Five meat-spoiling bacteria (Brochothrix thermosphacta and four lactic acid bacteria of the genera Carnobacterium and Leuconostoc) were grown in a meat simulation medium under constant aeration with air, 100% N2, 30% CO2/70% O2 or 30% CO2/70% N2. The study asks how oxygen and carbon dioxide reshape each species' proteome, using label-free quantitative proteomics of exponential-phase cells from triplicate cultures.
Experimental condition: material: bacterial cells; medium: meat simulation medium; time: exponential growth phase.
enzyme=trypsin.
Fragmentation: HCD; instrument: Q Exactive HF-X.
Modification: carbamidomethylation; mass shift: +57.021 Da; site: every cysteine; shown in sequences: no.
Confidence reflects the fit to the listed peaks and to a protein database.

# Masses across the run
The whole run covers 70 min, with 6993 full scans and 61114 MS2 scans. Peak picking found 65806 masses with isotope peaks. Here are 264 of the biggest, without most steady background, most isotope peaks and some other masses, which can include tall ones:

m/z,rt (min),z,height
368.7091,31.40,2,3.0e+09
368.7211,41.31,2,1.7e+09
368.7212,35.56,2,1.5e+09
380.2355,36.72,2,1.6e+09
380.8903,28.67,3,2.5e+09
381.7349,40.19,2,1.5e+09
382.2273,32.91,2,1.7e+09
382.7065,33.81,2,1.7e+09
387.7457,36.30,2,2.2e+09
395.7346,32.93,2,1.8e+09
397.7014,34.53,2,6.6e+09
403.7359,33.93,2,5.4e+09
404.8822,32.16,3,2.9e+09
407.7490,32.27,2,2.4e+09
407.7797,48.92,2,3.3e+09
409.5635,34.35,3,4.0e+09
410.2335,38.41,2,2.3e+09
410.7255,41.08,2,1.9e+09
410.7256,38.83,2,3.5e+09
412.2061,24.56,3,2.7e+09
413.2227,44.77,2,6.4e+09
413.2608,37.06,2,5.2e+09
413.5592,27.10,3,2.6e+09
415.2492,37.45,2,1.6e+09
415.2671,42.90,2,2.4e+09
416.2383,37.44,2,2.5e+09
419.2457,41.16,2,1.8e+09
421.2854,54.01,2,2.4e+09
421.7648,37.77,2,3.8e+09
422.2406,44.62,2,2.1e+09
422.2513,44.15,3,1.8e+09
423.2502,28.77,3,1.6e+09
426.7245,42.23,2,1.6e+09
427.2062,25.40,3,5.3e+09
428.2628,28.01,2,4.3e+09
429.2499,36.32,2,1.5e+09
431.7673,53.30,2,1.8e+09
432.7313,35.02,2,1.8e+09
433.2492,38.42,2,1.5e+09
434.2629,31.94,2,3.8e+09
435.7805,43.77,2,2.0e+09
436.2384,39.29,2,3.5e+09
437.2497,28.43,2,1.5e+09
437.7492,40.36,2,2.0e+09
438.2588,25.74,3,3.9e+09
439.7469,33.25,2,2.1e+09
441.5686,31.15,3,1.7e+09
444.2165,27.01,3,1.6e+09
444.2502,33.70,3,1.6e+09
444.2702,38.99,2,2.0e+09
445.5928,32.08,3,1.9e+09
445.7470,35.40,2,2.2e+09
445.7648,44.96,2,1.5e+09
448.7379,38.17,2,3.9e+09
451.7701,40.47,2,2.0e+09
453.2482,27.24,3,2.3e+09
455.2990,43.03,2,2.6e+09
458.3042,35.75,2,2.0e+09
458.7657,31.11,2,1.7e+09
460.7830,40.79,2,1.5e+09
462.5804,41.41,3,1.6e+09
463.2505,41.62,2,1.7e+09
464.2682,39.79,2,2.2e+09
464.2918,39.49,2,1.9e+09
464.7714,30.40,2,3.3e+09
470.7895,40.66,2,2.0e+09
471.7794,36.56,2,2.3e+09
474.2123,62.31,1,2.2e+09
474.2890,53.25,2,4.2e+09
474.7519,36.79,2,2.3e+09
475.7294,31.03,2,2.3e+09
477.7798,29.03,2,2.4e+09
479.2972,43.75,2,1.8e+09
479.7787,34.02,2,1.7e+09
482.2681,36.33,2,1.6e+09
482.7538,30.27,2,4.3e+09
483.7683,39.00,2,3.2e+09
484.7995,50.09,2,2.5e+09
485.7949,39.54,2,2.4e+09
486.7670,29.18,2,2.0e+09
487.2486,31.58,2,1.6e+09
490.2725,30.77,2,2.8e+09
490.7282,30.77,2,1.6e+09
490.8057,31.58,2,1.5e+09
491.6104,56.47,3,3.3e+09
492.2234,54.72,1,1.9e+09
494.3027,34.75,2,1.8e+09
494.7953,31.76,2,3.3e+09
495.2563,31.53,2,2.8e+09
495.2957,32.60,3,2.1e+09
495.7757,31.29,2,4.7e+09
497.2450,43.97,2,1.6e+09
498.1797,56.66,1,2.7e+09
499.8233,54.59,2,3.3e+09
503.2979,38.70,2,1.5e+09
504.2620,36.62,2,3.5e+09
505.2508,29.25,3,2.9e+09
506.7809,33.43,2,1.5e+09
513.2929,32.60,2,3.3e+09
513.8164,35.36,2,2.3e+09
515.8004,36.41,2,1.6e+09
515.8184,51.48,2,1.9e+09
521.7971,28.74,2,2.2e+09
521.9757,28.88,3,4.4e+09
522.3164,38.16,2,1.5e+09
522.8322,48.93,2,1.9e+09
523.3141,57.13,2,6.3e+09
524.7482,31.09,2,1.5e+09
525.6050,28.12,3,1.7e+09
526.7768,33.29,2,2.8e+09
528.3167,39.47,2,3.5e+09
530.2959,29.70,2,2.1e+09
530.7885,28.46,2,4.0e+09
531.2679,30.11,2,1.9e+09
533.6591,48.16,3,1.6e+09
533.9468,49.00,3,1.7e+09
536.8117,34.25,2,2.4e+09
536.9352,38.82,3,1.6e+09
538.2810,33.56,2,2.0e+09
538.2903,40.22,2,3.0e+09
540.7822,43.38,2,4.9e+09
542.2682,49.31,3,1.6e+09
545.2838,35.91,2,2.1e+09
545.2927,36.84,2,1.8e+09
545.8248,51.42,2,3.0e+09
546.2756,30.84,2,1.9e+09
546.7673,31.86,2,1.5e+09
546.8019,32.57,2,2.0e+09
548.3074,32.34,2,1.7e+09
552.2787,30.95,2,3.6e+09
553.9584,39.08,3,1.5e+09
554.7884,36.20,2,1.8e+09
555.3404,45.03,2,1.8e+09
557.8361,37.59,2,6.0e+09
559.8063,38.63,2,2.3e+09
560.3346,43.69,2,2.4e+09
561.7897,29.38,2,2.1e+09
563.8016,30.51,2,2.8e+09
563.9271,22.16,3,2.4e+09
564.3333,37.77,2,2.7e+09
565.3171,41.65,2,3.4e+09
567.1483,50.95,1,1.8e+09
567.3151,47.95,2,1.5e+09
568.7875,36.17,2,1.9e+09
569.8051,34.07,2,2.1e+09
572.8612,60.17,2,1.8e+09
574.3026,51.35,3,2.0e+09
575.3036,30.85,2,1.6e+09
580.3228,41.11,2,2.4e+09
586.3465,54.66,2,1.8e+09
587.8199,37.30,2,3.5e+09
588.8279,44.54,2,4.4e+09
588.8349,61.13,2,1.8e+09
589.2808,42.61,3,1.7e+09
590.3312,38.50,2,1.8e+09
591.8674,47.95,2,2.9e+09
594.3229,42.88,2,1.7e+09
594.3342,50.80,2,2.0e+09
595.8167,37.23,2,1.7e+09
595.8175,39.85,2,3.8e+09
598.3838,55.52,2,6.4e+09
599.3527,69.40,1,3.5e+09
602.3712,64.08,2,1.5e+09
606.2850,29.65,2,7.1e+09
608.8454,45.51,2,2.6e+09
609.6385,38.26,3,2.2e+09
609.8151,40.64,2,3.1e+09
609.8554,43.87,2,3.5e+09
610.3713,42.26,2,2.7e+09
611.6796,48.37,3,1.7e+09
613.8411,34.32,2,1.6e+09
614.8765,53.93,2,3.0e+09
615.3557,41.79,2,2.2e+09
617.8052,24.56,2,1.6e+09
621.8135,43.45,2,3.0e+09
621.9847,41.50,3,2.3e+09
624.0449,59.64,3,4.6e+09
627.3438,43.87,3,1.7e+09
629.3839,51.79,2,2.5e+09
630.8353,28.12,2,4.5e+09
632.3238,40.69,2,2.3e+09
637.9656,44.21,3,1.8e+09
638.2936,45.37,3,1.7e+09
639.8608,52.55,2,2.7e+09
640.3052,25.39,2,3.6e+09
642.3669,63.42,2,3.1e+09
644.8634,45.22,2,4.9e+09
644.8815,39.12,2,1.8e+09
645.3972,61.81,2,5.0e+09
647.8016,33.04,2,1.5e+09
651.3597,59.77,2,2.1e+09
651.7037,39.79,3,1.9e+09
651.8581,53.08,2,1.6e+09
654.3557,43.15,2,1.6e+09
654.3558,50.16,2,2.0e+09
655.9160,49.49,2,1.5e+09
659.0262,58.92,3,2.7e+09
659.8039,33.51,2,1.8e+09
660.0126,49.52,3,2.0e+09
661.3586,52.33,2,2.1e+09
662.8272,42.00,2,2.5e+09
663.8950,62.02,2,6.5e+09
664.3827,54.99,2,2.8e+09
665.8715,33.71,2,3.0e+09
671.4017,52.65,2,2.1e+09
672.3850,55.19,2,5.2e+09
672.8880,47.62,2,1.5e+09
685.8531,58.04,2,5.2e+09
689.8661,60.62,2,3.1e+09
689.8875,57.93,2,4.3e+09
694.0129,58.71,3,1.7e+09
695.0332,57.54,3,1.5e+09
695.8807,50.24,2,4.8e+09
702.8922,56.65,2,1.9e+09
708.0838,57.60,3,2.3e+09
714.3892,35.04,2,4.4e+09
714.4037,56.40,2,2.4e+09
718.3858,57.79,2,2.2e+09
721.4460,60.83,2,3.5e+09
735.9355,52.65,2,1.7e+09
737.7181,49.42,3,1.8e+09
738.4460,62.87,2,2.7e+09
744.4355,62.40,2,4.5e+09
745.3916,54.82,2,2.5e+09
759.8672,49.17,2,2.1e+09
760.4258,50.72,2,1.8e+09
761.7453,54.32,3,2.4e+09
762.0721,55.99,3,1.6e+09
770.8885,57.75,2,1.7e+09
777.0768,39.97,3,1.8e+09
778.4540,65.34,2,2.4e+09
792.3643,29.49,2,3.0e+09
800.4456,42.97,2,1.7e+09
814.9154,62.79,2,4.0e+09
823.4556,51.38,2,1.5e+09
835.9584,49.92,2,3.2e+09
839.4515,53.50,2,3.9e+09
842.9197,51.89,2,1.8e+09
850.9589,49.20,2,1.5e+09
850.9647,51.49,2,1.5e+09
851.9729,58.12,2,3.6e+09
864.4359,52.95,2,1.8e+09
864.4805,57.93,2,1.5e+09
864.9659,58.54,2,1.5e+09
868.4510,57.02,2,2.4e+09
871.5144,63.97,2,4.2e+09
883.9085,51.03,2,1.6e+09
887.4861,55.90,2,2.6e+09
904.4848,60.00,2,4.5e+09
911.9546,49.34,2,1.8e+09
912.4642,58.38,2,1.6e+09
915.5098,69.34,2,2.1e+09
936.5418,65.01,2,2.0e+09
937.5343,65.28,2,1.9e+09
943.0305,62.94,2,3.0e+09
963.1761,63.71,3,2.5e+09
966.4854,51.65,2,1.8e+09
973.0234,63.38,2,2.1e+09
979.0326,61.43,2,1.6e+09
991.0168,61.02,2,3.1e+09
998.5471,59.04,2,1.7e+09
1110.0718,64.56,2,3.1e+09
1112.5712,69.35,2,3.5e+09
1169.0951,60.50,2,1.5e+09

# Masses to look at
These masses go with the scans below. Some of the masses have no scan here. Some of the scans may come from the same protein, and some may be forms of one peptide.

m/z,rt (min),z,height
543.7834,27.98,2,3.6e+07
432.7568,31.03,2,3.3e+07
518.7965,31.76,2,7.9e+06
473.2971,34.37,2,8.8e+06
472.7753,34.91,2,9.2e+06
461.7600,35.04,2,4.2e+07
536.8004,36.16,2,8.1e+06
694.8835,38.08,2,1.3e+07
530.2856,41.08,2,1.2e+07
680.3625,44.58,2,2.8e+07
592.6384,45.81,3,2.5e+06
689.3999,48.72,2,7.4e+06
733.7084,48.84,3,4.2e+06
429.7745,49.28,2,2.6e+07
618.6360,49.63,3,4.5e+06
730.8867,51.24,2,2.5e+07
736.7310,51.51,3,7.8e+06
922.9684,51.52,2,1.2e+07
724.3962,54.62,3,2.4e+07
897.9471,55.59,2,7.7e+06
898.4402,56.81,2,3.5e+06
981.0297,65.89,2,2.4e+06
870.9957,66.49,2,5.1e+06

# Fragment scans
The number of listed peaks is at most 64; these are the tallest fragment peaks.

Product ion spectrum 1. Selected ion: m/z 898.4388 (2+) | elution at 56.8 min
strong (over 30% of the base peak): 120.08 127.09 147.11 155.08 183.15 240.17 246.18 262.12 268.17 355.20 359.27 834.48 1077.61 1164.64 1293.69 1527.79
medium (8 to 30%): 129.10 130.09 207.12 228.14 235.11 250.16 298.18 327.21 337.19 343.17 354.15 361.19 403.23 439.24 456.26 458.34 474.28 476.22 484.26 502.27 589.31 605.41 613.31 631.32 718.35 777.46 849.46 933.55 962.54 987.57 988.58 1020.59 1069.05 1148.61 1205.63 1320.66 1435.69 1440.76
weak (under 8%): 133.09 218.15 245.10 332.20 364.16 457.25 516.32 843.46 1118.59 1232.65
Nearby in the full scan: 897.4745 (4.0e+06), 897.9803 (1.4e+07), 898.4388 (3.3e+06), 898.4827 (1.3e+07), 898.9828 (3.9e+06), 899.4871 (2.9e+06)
Identified fragments: 147.11 y(1) | 218.15 y(2) | 332.20 y(3) | 403.23 y(4) | 516.32 y(5) | 849.46 y(8) | 962.54 y(9) | 1148.61 y(11) | 1205.63 y(12) | 1320.66 y(13) | 1435.69 y(14) | 718.35 y(14)^2 | 262.12 b(2) | 361.19 b(3) | 476.22 b(4) | 129.10 y(1)-18 | 130.09 y(1)-17 | 245.10 b(2)-17 | 120.08 imm. F
Suggested sequence: FNVDN[Deamidated]GGEIGEFIANAK, confident, 99%

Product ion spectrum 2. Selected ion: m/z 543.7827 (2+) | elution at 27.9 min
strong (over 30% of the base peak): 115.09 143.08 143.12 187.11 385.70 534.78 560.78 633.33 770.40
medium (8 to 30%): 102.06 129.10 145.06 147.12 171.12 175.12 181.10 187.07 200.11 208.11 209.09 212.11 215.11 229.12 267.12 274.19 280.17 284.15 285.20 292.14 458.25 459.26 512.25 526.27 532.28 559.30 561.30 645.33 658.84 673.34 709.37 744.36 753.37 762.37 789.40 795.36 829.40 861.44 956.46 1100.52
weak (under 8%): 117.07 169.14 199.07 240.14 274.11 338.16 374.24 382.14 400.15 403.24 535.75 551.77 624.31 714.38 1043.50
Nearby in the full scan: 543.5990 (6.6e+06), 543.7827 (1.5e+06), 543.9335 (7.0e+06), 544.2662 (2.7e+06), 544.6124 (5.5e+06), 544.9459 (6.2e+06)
Identified fragments: 175.12 y(1) | 274.19 y(2) | 403.24 y(3) | 532.28 y(4) | 633.33 y(5) | 762.37 y(6) | 861.44 y(7) | 744.36 y(6)-18 | 208.11 b(2)-18 | 209.09 b(2)-17 | 795.36 b(7)-18 | 534.78 precursor-18^2 | 102.06 imm. E
Suggested sequence: QPVETEEVR, confident, 99%

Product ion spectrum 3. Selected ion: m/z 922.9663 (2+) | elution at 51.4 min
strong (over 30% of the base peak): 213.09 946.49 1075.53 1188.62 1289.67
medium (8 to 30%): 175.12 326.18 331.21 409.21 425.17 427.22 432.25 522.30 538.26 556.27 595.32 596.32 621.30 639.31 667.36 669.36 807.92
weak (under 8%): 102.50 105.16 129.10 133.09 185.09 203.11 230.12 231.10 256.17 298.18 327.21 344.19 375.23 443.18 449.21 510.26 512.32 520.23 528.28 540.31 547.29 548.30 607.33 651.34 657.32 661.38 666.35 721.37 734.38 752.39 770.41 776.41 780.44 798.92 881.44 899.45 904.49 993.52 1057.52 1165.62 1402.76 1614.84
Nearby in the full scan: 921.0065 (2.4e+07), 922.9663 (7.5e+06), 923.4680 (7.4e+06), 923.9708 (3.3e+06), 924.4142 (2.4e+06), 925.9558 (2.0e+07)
Identified fragments: 175.12 y(1) | 331.21 y(3) | 607.33 y(5) | 721.37 y(6) | 946.49 y(8) | 1075.53 y(9) | 1188.62 y(10) | 1289.67 y(11) | 1402.76 y(12) | 1614.84 y(14) | 807.92 y(14)^2 | 231.10 b(2) | 443.18 b(4) | 556.27 b(5) | 657.32 b(6) | 770.41 b(7) | 899.45 b(8) | 1057.52 y(9)-18 | 798.92 y(14)-18^2 | 213.09 b(2)-18 | 425.17 b(4)-18 | 538.26 b(5)-18 | 639.31 b(6)-18 | 752.39 b(7)-18 | 881.44 b(8)-18 | 203.11 a(2) | 528.28 a(5) | 326.18 int PDL | 344.19 int TIE | 427.22 int TPDL | 540.31 int PDLTI | 669.36 int PDLTIE
Suggested sequence: ETPDLTIEPQNFEGVR, confident, 99%

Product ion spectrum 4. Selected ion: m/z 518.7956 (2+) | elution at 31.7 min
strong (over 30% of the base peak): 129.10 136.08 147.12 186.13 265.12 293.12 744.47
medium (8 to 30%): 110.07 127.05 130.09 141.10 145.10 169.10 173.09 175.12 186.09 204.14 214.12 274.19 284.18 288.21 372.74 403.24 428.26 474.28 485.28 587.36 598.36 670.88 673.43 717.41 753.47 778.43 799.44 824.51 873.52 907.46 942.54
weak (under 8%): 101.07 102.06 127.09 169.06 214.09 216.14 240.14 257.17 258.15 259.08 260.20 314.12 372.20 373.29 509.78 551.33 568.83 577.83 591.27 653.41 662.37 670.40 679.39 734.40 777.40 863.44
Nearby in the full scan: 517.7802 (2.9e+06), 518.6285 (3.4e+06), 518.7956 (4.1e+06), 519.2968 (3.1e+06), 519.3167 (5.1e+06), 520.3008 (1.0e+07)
Identified fragments: 147.12 y(1) | 260.20 y(2) | 373.29 y(3) | 673.43 y(6) | 744.47 y(7) | 372.74 y(7)^2 | 873.52 y(8) | 293.12 b(2) | 777.40 b(7) | 129.10 y(1)-18 | 130.09 y(1)-17 | 428.26 y(8)-18^2 | 265.12 a(2) | 257.17 int AGK | 102.06 imm. E | 136.08 imm. Y
Suggested sequence: YEAGKDILK, confident, 99%

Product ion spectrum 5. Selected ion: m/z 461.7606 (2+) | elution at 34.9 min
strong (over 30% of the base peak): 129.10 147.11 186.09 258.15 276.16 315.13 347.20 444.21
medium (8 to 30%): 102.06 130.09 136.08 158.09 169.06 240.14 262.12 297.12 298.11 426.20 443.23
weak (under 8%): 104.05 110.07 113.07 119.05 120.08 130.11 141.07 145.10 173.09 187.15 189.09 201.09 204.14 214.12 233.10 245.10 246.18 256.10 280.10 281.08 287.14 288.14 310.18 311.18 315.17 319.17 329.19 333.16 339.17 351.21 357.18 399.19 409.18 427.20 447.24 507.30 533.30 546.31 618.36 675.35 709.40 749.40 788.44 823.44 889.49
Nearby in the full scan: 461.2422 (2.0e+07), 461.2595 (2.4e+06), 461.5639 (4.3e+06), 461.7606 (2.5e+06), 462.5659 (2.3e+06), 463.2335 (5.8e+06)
Identified fragments: 147.11 y(1) | 204.14 y(2) | 351.21 y(3) | 507.30 y(5) | 709.40 y(7) | 823.44 y(8) | 214.12 b(2) | 315.17 b(3) | 129.10 y(1)-18 | 130.09 y(1)-17 | 399.19 b(4)-17 | 120.08 imm. F | 130.11 y(1)-18 M+1
Suggested sequence: VNTTGVFGK, fairly confident, 90%

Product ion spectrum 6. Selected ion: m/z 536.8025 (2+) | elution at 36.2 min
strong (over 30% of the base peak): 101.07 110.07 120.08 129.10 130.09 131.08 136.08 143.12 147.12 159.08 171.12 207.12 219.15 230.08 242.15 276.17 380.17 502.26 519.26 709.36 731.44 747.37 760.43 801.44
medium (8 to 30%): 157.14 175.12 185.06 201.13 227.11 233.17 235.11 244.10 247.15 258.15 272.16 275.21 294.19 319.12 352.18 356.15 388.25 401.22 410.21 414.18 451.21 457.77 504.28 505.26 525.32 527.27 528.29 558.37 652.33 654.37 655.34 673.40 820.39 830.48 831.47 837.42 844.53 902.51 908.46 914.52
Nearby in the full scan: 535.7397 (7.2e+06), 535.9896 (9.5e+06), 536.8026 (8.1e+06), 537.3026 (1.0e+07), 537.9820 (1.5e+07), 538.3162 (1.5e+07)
Identified fragments: 147.12 y(1) | 525.32 y(4) | 654.37 y(5) | 801.44 y(6) | 401.22 y(6)^2 | 914.52 y(7) | 457.77 y(7)^2 | 159.08 b(2) | 272.16 b(3) | 129.10 y(1)-18 | 130.09 y(1)-17 | 258.15 y(2)-17 | 131.08 a(2) | 528.29 precursor-17^2 | 414.18 int FEH | 527.27 int IFEH | 101.07 imm. Q | 110.07 imm. H | 120.08 imm. F
Suggested sequence: SAIFEHLQK, confident, 99%
Probably mixed in: GIAASDGVAIAK (2+), giving 171.12 b(2) | 242.15 b(3) | 558.37 y(6) | 760.43 y(8) | 831.47 y(9) | 902.51 y(10)

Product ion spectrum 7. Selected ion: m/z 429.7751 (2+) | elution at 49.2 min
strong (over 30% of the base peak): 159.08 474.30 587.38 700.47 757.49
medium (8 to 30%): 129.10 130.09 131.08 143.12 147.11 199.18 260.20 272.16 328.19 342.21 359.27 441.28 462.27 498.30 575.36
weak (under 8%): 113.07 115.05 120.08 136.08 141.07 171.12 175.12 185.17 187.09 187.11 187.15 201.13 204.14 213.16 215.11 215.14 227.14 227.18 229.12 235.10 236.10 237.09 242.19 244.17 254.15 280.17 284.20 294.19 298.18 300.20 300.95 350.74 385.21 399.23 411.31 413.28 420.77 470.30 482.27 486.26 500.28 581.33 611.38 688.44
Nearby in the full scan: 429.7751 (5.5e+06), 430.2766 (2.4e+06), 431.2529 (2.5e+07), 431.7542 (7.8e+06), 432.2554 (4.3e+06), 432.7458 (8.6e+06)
Identified fragments: 147.11 y(1) | 260.20 y(2) | 359.27 y(3) | 474.30 y(4) | 587.38 y(5) | 700.47 y(6) | 350.74 y(6)^2 | 757.49 y(7) | 159.08 b(2) | 272.16 b(3) | 500.28 b(5) | 129.10 y(1)-18 | 130.09 y(1)-17 | 242.19 y(2)-18 | 141.07 b(2)-18 | 254.15 b(3)-18 | 482.27 b(5)-18 | 581.33 b(6)-18 | 131.08 a(2) | 244.17 a(3) | 420.77 precursor-18^2 | 143.12 int GI-28 | 171.12 int GI | 185.17 int VI-28 | 187.11 int DV-28 | 199.18 int II-28 | 201.13 int ID-28 | 213.16 int VI | 215.11 int DV | 227.18 int II | 229.12 int ID | 284.20 int GII | 328.19 int IDV | 342.21 int IID | 399.23 int GIID | 441.28 int IIDV
Suggested sequence: TGIIDVIK, confident, 99%

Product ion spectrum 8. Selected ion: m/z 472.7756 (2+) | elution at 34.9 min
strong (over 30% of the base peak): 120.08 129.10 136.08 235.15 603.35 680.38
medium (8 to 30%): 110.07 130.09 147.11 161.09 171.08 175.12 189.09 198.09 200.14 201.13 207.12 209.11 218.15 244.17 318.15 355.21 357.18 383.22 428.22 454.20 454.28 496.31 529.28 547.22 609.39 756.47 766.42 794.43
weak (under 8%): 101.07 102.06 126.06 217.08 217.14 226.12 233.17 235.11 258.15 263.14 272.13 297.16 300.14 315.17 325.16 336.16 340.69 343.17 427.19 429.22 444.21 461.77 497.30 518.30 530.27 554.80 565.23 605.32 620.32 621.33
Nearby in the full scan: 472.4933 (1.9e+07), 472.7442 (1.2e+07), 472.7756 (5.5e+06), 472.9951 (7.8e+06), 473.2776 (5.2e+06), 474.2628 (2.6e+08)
Identified fragments: 175.12 y(1) | 383.22 y(3) | 496.31 y(4) | 609.39 y(5) | 756.47 y(6) | 189.09 b(2) | 336.16 b(3) | 171.08 b(2)-18 | 318.15 b(3)-18 | 161.09 a(2) | 110.07 imm. H | 120.08 imm. F
Suggested sequence: TSFIIAHR, confident, 99%
Probably mixed in: QSFSDLTDAKNPEVHAK (4+), giving 147.11 y(1) | 218.15 y(2) | 355.21 y(3) | 454.28 y(4) | 565.23 b(5) | 680.38 y(6) | 794.43 y(7)

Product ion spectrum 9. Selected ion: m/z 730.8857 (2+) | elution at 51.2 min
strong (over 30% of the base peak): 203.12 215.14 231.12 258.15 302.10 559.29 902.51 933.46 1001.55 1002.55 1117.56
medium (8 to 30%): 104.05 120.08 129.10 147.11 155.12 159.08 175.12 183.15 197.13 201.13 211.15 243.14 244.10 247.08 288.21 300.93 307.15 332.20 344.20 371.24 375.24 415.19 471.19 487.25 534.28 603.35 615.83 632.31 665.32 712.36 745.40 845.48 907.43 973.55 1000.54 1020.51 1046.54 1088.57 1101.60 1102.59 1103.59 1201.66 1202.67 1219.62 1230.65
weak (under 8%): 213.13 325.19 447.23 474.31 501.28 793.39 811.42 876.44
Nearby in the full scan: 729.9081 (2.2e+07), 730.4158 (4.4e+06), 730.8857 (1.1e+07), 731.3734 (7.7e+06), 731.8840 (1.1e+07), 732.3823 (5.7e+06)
Identified fragments: 147.11 y(1) | 307.15 y(2) | 534.28 y(5) | 665.32 y(6) | 793.39 y(7) | 907.43 y(8) | 1020.51 y(9) | 1117.56 y(10) | 559.29 y(10)^2 | 1230.65 y(11) | 615.83 y(11)^2 | 231.12 b(2) | 344.20 b(3) | 129.10 y(1)-18 | 203.12 a(2) | 325.19 int PLN | 104.05 imm. M
Suggested sequence: VMLPLNQMGAVCK, confident, 99%
Probably mixed in: EIMDAGIEEVSIR (2+), giving 175.12 y(1) | 243.14 b(2) | 288.21 y(2) | 375.24 y(3) | 474.31 y(4) | 603.35 y(5) | 845.48 y(7) | 902.51 y(8) | 973.55 y(9) | 1088.57 y(10) | 1219.62 y(11)

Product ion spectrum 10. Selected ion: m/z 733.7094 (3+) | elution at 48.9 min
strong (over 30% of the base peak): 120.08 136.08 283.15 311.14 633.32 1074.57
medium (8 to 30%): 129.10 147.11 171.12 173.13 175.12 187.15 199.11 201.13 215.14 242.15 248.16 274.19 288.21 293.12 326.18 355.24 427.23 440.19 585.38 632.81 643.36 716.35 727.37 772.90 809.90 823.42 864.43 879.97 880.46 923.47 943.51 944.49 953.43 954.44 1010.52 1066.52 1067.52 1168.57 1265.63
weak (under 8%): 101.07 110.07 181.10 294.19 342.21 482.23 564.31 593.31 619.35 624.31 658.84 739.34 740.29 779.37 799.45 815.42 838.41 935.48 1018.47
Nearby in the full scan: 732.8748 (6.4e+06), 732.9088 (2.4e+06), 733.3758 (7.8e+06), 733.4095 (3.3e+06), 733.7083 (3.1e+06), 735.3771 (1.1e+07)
Identified fragments: 147.11 y(1) | 248.16 y(2) | 564.31 y(5) | 727.37 y(6) | 864.43 y(7) | 1074.57 y(9) | 658.84 y(11)^2 | 716.35 y(12)^2 | 772.90 y(13)^2 | 823.42 y(14)^2 | 879.97 y(15)^2 | 944.49 y(16)^2 | 311.14 b(2) | 440.19 b(3) | 129.10 y(1)-18 | 593.31 y(10)-17^2 | 935.48 y(16)-18^2 | 283.15 a(2) | 187.15 int LT-28 | 215.14 int LT | 293.12 int YE | 101.07 imm. Q | 110.07 imm. H | 120.08 imm. F | 136.08 imm. Y
Suggested sequence: FYELTLDNQPIHYNTTTK isolated at M+1, confident, 99%

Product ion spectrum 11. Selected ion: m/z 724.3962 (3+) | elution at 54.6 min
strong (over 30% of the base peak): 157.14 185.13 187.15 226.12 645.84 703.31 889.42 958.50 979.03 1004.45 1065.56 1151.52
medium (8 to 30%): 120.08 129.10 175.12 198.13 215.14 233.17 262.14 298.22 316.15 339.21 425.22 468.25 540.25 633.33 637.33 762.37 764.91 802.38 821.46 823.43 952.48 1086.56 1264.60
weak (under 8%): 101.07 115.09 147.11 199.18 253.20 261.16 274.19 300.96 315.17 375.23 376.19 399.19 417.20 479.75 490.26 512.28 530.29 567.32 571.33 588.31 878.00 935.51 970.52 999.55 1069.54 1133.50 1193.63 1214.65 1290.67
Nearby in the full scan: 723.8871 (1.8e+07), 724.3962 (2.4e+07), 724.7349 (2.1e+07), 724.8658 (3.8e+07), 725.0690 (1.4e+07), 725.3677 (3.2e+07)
Compared with scan 2, this peptide measures about 1084.62 Da heavier. Recurring here: scan 2's y(1), y(2), y(5) and y(6).
Identified fragments: 175.12 y(1) | 274.19 y(2) | 633.33 y(5) | 762.37 y(6) | 958.50 y(8) | 479.75 y(8)^2 | 1086.56 y(9) | 1214.65 y(10) | 764.91 y(13)^2 | 821.46 y(14)^2 | 878.00 y(15)^2 | 935.51 y(16)^2 | 979.03 y(17)^2 | 215.14 b(2) | 417.20 b(4) | 530.29 b(5) | 1069.54 y(9)-17 | 970.52 y(17)-17^2 | 399.19 b(4)-18 | 512.28 b(5)-18 | 187.15 a(2) | 315.17 int ISN | 316.15 int LSD | 101.07 imm. Q
Suggested sequence: TLSDLISNLKQPVETEEVR, fairly confident, 90%
Probably mixed in: ALIFDSVYDSYR (2+), giving 185.13 b(2) | 298.22 b(3) | 425.22 y(3) | 540.25 y(4) | 703.31 y(5) | 802.38 y(6) | 889.42 y(7) | 1004.45 y(8) | 1151.52 y(9) | 1264.60 y(10)

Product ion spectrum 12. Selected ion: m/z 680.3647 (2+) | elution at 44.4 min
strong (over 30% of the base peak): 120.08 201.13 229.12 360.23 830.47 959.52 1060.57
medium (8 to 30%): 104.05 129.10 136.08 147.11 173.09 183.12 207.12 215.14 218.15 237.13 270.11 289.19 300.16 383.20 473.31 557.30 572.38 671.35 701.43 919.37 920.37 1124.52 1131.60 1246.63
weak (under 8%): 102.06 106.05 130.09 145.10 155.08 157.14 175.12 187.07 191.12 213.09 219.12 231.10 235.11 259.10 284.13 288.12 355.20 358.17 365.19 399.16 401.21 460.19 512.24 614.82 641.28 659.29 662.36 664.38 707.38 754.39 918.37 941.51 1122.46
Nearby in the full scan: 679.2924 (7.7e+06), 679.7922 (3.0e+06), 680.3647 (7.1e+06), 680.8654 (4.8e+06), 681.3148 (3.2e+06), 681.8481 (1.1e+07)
Identified fragments: 147.11 y(1) | 218.15 y(2) | 289.19 y(3) | 360.23 y(4) | 473.31 y(5) | 572.38 y(6) | 701.43 y(7) | 830.47 y(8) | 959.52 y(9) | 1060.57 y(10) | 1131.60 y(11) | 1246.63 y(12) | 229.12 b(2) | 300.16 b(3) | 401.21 b(4) | 659.29 b(6) | 129.10 y(1)-18 | 130.09 y(1)-17 | 941.51 y(9)-18 | 557.30 y(11)-18^2 | 614.82 y(12)-18^2 | 383.20 b(4)-18 | 512.24 b(5)-18 | 641.28 b(6)-18 | 201.13 a(2) | 145.10 int AT-28 | 155.08 int AT-18 | 173.09 int AT | 187.07 int DA | 213.09 int TE-18 | 231.10 int TE | 259.10 int EE | 270.11 int DAT-18 | 288.12 int DAT | 358.17 int EEV | 102.06 imm. E
Suggested sequence: LDATEEEVIAAAK, confident, 99%

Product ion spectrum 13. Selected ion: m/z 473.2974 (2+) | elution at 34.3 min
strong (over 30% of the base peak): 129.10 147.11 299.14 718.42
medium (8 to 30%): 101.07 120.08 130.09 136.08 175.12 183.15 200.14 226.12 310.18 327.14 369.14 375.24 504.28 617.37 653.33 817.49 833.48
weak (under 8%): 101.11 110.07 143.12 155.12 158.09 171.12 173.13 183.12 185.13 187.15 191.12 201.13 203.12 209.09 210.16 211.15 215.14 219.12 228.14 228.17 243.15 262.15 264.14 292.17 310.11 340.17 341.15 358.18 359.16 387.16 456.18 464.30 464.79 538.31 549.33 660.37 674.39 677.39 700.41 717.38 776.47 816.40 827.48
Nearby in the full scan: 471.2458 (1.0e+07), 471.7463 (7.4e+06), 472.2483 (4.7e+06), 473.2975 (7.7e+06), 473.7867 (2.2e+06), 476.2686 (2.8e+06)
Identified fragments: 175.12 y(1) | 375.24 y(3) | 504.28 y(4) | 617.37 y(5) | 718.42 y(6) | 817.49 y(7) | 228.17 b(2) | 158.09 y(1)-17 | 700.41 y(6)-18 | 210.16 b(2)-18 | 211.15 b(2)-17 | 101.11 a(1) | 464.79 precursor-17^2
Suggested sequence: KVTLESLR, confident, 99%
Probably mixed in: IGVQTTSLK (2+), giving 147.11 y(1) | 171.12 b(2) | 549.33 y(5) | 677.39 y(6) | 776.47 y(7) | 833.48 y(8)

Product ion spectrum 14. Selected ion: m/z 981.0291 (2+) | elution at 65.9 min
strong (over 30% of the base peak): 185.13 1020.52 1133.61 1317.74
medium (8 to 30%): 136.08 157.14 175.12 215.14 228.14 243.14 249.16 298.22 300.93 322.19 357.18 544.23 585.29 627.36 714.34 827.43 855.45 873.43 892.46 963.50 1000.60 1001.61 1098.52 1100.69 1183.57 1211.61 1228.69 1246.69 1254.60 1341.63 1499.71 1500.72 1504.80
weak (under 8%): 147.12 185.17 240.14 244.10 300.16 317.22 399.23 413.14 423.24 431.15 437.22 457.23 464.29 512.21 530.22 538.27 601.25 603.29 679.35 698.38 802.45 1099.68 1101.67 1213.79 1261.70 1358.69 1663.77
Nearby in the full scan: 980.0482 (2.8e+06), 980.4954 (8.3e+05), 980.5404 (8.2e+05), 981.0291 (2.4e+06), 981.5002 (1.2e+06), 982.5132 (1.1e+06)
Identified fragments: 175.12 y(1) | 322.19 y(2) | 437.22 y(3) | 679.35 y(5) | 892.46 y(7) | 963.50 y(8) | 1020.52 y(9) | 1133.61 y(10) | 1246.69 y(11) | 1317.74 y(12) | 243.14 b(2) | 300.16 b(3) | 544.23 b(5) | 714.34 b(7) | 827.43 b(8) | 1228.69 y(11)-18 | 215.14 a(2) | 157.14 int AL-28 | 185.13 int AL | 298.22 int ALI | 399.23 int DVAL | 431.15 int EGED | 457.23 int VLED
Suggested sequence: IEGEDVALIGANVLEDFR isolated at M+1, fairly confident, 90%

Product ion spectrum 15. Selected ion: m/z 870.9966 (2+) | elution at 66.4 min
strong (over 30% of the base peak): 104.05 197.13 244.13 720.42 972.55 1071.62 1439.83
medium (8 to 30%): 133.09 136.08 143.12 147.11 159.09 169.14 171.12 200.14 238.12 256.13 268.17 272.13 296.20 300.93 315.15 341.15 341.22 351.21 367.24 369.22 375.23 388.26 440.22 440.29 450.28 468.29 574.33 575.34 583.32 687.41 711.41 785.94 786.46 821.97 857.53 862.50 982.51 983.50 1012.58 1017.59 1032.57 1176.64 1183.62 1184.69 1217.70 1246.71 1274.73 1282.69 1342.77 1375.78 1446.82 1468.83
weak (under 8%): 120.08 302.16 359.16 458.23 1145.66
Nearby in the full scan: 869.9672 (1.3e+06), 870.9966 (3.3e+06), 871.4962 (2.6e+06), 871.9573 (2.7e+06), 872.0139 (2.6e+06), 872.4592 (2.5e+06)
Identified fragments: 147.11 y(1) | 388.26 y(4) | 574.33 y(6) | 687.41 y(7) | 857.53 y(9) | 972.55 y(10) | 1071.62 y(11) | 1342.77 y(14) | 1439.83 y(15) | 720.42 y(15)^2 | 785.94 y(16)^2 | 171.12 b(2) | 302.16 b(3) | 711.41 y(15)-18^2 | 143.12 a(2) | 238.12 int PGT-18 | 256.13 int PGT | 369.22 int PGTL | 583.32 int PGTLVD | 104.05 imm. M
Suggested sequence: GLMPGTLVDAVIADAAVK, confident, 99%
Probably mixed in: VPVATGSLTELVTVLDK (2+), giving 197.13 b(2) | 296.20 b(3) | 367.24 b(4) | 375.23 y(3) | 468.29 b(5) | 575.34 y(5) | 1017.59 y(9) | 1274.73 y(12) | 1375.78 y(13) | 1446.82 y(14)

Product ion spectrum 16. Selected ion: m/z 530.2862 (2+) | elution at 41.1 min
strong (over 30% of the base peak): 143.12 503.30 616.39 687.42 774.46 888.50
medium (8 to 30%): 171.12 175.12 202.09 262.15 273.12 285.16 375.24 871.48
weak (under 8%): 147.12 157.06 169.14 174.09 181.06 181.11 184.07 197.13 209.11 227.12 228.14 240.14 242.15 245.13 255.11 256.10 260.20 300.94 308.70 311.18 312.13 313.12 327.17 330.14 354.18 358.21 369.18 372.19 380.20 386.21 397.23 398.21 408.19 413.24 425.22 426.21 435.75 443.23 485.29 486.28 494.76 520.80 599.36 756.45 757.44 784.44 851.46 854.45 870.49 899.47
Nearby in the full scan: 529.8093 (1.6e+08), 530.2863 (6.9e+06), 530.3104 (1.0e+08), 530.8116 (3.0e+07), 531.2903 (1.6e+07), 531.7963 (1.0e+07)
Identified fragments: 147.12 y(1) | 260.20 y(2) | 851.46 y(7) | 494.76 y(8)^2 | 209.11 b(2) | 181.11 a(2)
Suggested sequence: AHDFISELK, tentative, 50%
Probably mixed in: GINSALQLSR (2+), giving 171.12 b(2) | 175.12 y(1) | 262.15 y(2) | 285.16 b(3) | 372.19 b(4) | 375.24 y(3) | 443.23 b(5) | 503.30 y(4) | 616.39 y(5) | 687.42 y(6) | 774.46 y(7) | 888.50 y(8)

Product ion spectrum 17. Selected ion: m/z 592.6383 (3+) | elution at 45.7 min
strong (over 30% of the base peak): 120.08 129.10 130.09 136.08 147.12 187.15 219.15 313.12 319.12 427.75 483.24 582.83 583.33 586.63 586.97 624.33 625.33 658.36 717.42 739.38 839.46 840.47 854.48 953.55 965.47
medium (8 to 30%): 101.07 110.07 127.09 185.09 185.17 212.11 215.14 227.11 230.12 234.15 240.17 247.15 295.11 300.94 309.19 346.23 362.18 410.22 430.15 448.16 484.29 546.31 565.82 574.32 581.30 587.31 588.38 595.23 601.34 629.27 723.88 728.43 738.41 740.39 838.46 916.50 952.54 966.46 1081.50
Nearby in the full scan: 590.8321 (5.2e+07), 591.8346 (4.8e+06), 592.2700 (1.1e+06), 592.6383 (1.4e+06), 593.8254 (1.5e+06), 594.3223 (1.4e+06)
Identified fragments: 147.12 y(1) | 588.38 y(6) | 717.42 y(7) | 854.48 y(8) | 427.75 y(8)^2 | 484.29 y(9)^2 | 565.82 y(10)^2 | 601.34 y(11)^2 | 658.36 y(12)^2 | 723.88 y(13)^2 | 129.10 y(1)-18 | 130.09 y(1)-17 | 313.12 b(3)-17 | 101.07 a(1) | 586.63 precursor-18^3 | 586.97 precursor-17^3 | 110.07 imm. H | 136.08 imm. Y
Suggested sequence: QSNMNAYIHESIAGIK, confident, 99%

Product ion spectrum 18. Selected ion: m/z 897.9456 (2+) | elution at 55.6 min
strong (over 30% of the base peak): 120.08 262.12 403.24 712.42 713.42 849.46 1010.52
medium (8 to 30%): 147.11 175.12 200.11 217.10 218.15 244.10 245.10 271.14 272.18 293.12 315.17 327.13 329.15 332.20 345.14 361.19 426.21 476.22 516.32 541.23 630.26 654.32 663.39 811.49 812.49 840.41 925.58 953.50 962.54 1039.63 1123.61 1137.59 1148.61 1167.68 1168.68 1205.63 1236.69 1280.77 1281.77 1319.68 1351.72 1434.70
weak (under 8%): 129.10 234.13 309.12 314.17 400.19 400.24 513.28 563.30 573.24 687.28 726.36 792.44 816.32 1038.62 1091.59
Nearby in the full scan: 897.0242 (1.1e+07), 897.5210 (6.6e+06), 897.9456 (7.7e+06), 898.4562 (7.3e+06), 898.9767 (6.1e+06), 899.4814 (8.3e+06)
Relative to scan 1, this peptide measures about 0.99 Da lighter. Shared peaks include scan 1's y(2), y(3), y(4), y(5), y(8), y(9), y(11) and y(12). Moved by the same mass: that scan's y(13) to 1319.68, y(14) to 1434.70.
Identified fragments: 147.11 y(1) | 218.15 y(2) | 332.20 y(3) | 403.24 y(4) | 516.32 y(5) | 663.39 y(6) | 792.44 y(7) | 849.46 y(8) | 962.54 y(9) | 1091.59 y(10) | 1148.61 y(11) | 1205.63 y(12) | 1319.68 y(13) | 1434.70 y(14) | 262.12 b(2) | 361.19 b(3) | 476.22 b(4) | 129.10 y(1)-18 | 315.17 y(3)-17 | 245.10 b(2)-17 | 573.24 b(5)-17 | 630.26 b(6)-17 | 687.28 b(7)-17 | 816.32 b(8)-17 | 234.13 a(2) | 244.10 int GGE | 329.15 int NVD | 120.08 imm. F
Suggested sequence: FNVDNGGEIGEFIANAK, confident, 99%
Probably mixed in: AQAELLQNLVPNQVVR (2+), giving 175.12 y(1) | 200.11 b(2) | 271.14 b(3) | 400.19 b(4) | 513.28 b(5) | 712.42 y(6) | 811.49 y(7) | 1038.62 y(9)

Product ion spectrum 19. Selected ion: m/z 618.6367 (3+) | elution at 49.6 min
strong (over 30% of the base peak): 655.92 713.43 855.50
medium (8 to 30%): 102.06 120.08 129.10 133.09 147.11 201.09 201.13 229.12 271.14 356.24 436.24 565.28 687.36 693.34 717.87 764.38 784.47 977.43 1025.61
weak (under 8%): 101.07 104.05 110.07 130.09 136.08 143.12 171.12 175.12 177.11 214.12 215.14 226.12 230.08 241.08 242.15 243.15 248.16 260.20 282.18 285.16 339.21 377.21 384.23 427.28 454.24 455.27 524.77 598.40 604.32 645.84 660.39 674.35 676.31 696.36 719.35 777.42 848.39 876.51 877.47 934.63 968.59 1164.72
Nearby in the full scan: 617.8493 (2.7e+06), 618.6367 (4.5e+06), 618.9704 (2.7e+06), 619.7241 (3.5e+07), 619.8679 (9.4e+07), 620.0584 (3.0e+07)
Identified fragments: 175.12 y(1) | 436.24 y(3) | 565.28 y(4) | 693.34 y(5) | 764.38 y(6) | 877.47 y(7) | 243.15 b(2) | 604.32 b(5) | 719.35 b(6) | 848.39 b(7) | 977.43 b(8) | 676.31 y(5)-17 | 226.12 b(2)-17 | 101.07 imm. Q | 102.06 imm. E | 120.08 imm. F
Suggested sequence: NKFDVDEELAQEFNR, confident, 99%

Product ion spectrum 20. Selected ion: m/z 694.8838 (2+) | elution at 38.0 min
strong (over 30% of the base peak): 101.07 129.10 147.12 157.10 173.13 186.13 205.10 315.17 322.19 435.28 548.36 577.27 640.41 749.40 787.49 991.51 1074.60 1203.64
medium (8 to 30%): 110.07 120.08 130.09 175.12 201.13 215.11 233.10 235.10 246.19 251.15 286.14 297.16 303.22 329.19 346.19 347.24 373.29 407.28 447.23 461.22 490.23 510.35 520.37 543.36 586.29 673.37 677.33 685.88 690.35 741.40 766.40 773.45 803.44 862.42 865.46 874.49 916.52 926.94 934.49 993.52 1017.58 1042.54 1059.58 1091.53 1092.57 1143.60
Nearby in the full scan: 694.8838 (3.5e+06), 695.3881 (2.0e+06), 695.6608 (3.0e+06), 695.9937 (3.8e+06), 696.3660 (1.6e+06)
Identified fragments: 147.12 y(1) | 246.19 y(2) | 347.24 y(3) | 543.36 y(5) | 640.41 y(6) | 787.49 y(7) | 916.52 y(8) | 1017.58 y(9) | 1074.60 y(10) | 1203.64 y(11) | 186.13 b(2) | 315.17 b(3) | 1042.54 b(10) | 129.10 y(1)-18 | 130.09 y(1)-17 | 297.16 b(3)-18 | 685.88 precursor-18^2 | 120.08 imm. F
Suggested sequence: GKEGTEFPPVTVK, confident, 99%

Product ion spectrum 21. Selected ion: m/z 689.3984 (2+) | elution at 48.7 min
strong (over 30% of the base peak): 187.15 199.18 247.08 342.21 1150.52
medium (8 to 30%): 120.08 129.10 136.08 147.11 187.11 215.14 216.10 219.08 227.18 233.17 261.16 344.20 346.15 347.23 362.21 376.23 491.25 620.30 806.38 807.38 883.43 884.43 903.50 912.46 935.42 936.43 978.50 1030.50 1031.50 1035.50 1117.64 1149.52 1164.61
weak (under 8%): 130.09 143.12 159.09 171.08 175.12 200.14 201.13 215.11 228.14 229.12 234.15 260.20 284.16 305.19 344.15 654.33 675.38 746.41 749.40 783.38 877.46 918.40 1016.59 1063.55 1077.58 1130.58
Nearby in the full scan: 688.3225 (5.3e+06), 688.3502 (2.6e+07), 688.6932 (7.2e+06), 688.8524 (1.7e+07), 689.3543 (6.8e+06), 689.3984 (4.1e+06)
Identified fragments: 147.11 y(1) | 260.20 y(2) | 347.23 y(3) | 903.50 y(8) | 1016.59 y(9) | 1117.64 y(10) | 261.16 b(2) | 362.21 b(3) | 129.10 y(1)-18 | 130.09 y(1)-17 | 344.20 b(3)-18 | 233.17 a(2) | 120.08 imm. F
Suggested sequence: FLTLSNQQVSIK, confident, 99%
Probably mixed in: LIDVEWEDAASK (2+), giving 227.18 b(2) | 234.15 y(2) | 305.19 y(3) | 342.21 b(3) | 376.23 y(4) | 491.25 y(5) | 620.30 y(6) | 806.38 y(7) | 935.42 y(8) | 1149.52 y(10)

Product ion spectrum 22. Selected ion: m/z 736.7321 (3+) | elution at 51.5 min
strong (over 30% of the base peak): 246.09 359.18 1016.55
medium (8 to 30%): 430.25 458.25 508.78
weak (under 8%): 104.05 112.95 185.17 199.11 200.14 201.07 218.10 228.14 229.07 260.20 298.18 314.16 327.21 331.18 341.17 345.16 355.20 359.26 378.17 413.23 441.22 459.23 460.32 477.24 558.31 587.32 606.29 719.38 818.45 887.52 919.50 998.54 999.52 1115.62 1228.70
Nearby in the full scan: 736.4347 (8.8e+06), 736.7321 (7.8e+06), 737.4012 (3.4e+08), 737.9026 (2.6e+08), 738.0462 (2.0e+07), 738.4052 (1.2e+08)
Identified fragments: -
Suggested sequence: no reliable match

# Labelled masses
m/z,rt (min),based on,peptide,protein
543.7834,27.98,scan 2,QPVETEEVR,Phosphomannomutase/phosphoglucomutase (A0A7Z8CZ05)
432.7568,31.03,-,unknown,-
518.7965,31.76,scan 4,YEAGKDILK,Multidrug ABC transporter ATP-binding protein (A0A5F0N401)
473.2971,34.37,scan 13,KVTLESLR,Multidrug ABC transporter ATP-binding protein (A0A5F0N401)
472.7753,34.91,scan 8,TSFIIAHR,Multidrug ABC transporter ATP-binding protein (A0A5F0N401)
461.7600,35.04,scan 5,VNTTGVFGK,Phosphomannomutase/phosphoglucomutase (A0A7Z8CZ05)
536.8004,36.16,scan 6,SAIFEHLQK,Multidrug ABC transporter ATP-binding protein (A0A5F0N401)
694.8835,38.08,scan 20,GKEGTEFPPVTVK,aroA
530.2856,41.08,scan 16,AHDFISELK (uncertain),"Multidrug ABC transporter ATP-binding protein (A0A5F0N401), if the peptide is right"
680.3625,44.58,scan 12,LDATEEEVIAAAK,Multidrug ABC transporter ATP-binding protein (A0A5F0N401)
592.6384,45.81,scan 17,QSNMNAYIHESIAGIK,Multidrug ABC transporter ATP-binding protein (A0A5F0N401)
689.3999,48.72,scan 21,FLTLSNQQVSIK,a variant or close relative of GH92 family glycosyl hydrolase (A0AAW8REC3)
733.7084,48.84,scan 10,FYELTLDNQPIHYNTTTK isolated at M+1,GH92 family glycosyl hydrolase (A0AAW8REC3)
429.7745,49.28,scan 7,TGIIDVIK,aroA
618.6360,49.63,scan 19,NKFDVDEELAQEFNR,Multidrug ABC transporter ATP-binding protein (A0A5F0N401)
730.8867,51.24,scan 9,VMLPLNQMGAVCK,aroA
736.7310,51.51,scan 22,unknown,-
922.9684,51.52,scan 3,ETPDLTIEPQNFEGVR,Phosphomannomutase/phosphoglucomutase (A0A7Z8CZ05)
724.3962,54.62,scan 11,TLSDLISNLKQPVETEEVR,Phosphomannomutase/phosphoglucomutase (A0A7Z8CZ05)
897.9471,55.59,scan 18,FNVDNGGEIGEFIANAK,Uncharacterized protein (A0AAW8RCN1)
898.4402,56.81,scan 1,FNVDN[Deamidated]GGEIGEFIANAK,Uncharacterized protein (A0AAW8RCN1)
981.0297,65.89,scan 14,IEGEDVALIGANVLEDFR isolated at M+1,Phosphomannomutase/phosphoglucomutase (A0A7Z8CZ05)
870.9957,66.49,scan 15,GLMPGTLVDAVIADAAVK,GH92 family glycosyl hydrolase (A0AAW8REC3)

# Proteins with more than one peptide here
- Scans 2, 3, 5, 11 and 14: 5 peptides of Phosphomannomutase/phosphoglucomutase (CKN69_08500, A0A7Z8CZ05). These scans cover residues 396-414, 417-434 and 439-463 of its 511 residues.
- Scans 4, 6, 8, 12, 13, 17 and 19: 7 peptides of Multidrug ABC transporter ATP-binding protein (CKN69_04000, A0A5F0N401). These scans cover residues 4-18, 110-118, 208-223, 360-368, 417-424, 450-462 and 538-545 of its 593 residues. Scan 16 may belong here too.
- Scans 7, 9 and 20: 3 peptides of 3-phosphoshikimate 1-carboxyvinyltransferase (aroA, A0A7Z8CZ86). These scans cover residues 125-150 and 263-270 of its 428 residues.
- Scans 10, 15 and 21: 3 peptides of GH92 family glycosyl hydrolase (MX635_13290, A0AAW8REC3) or of its close relatives.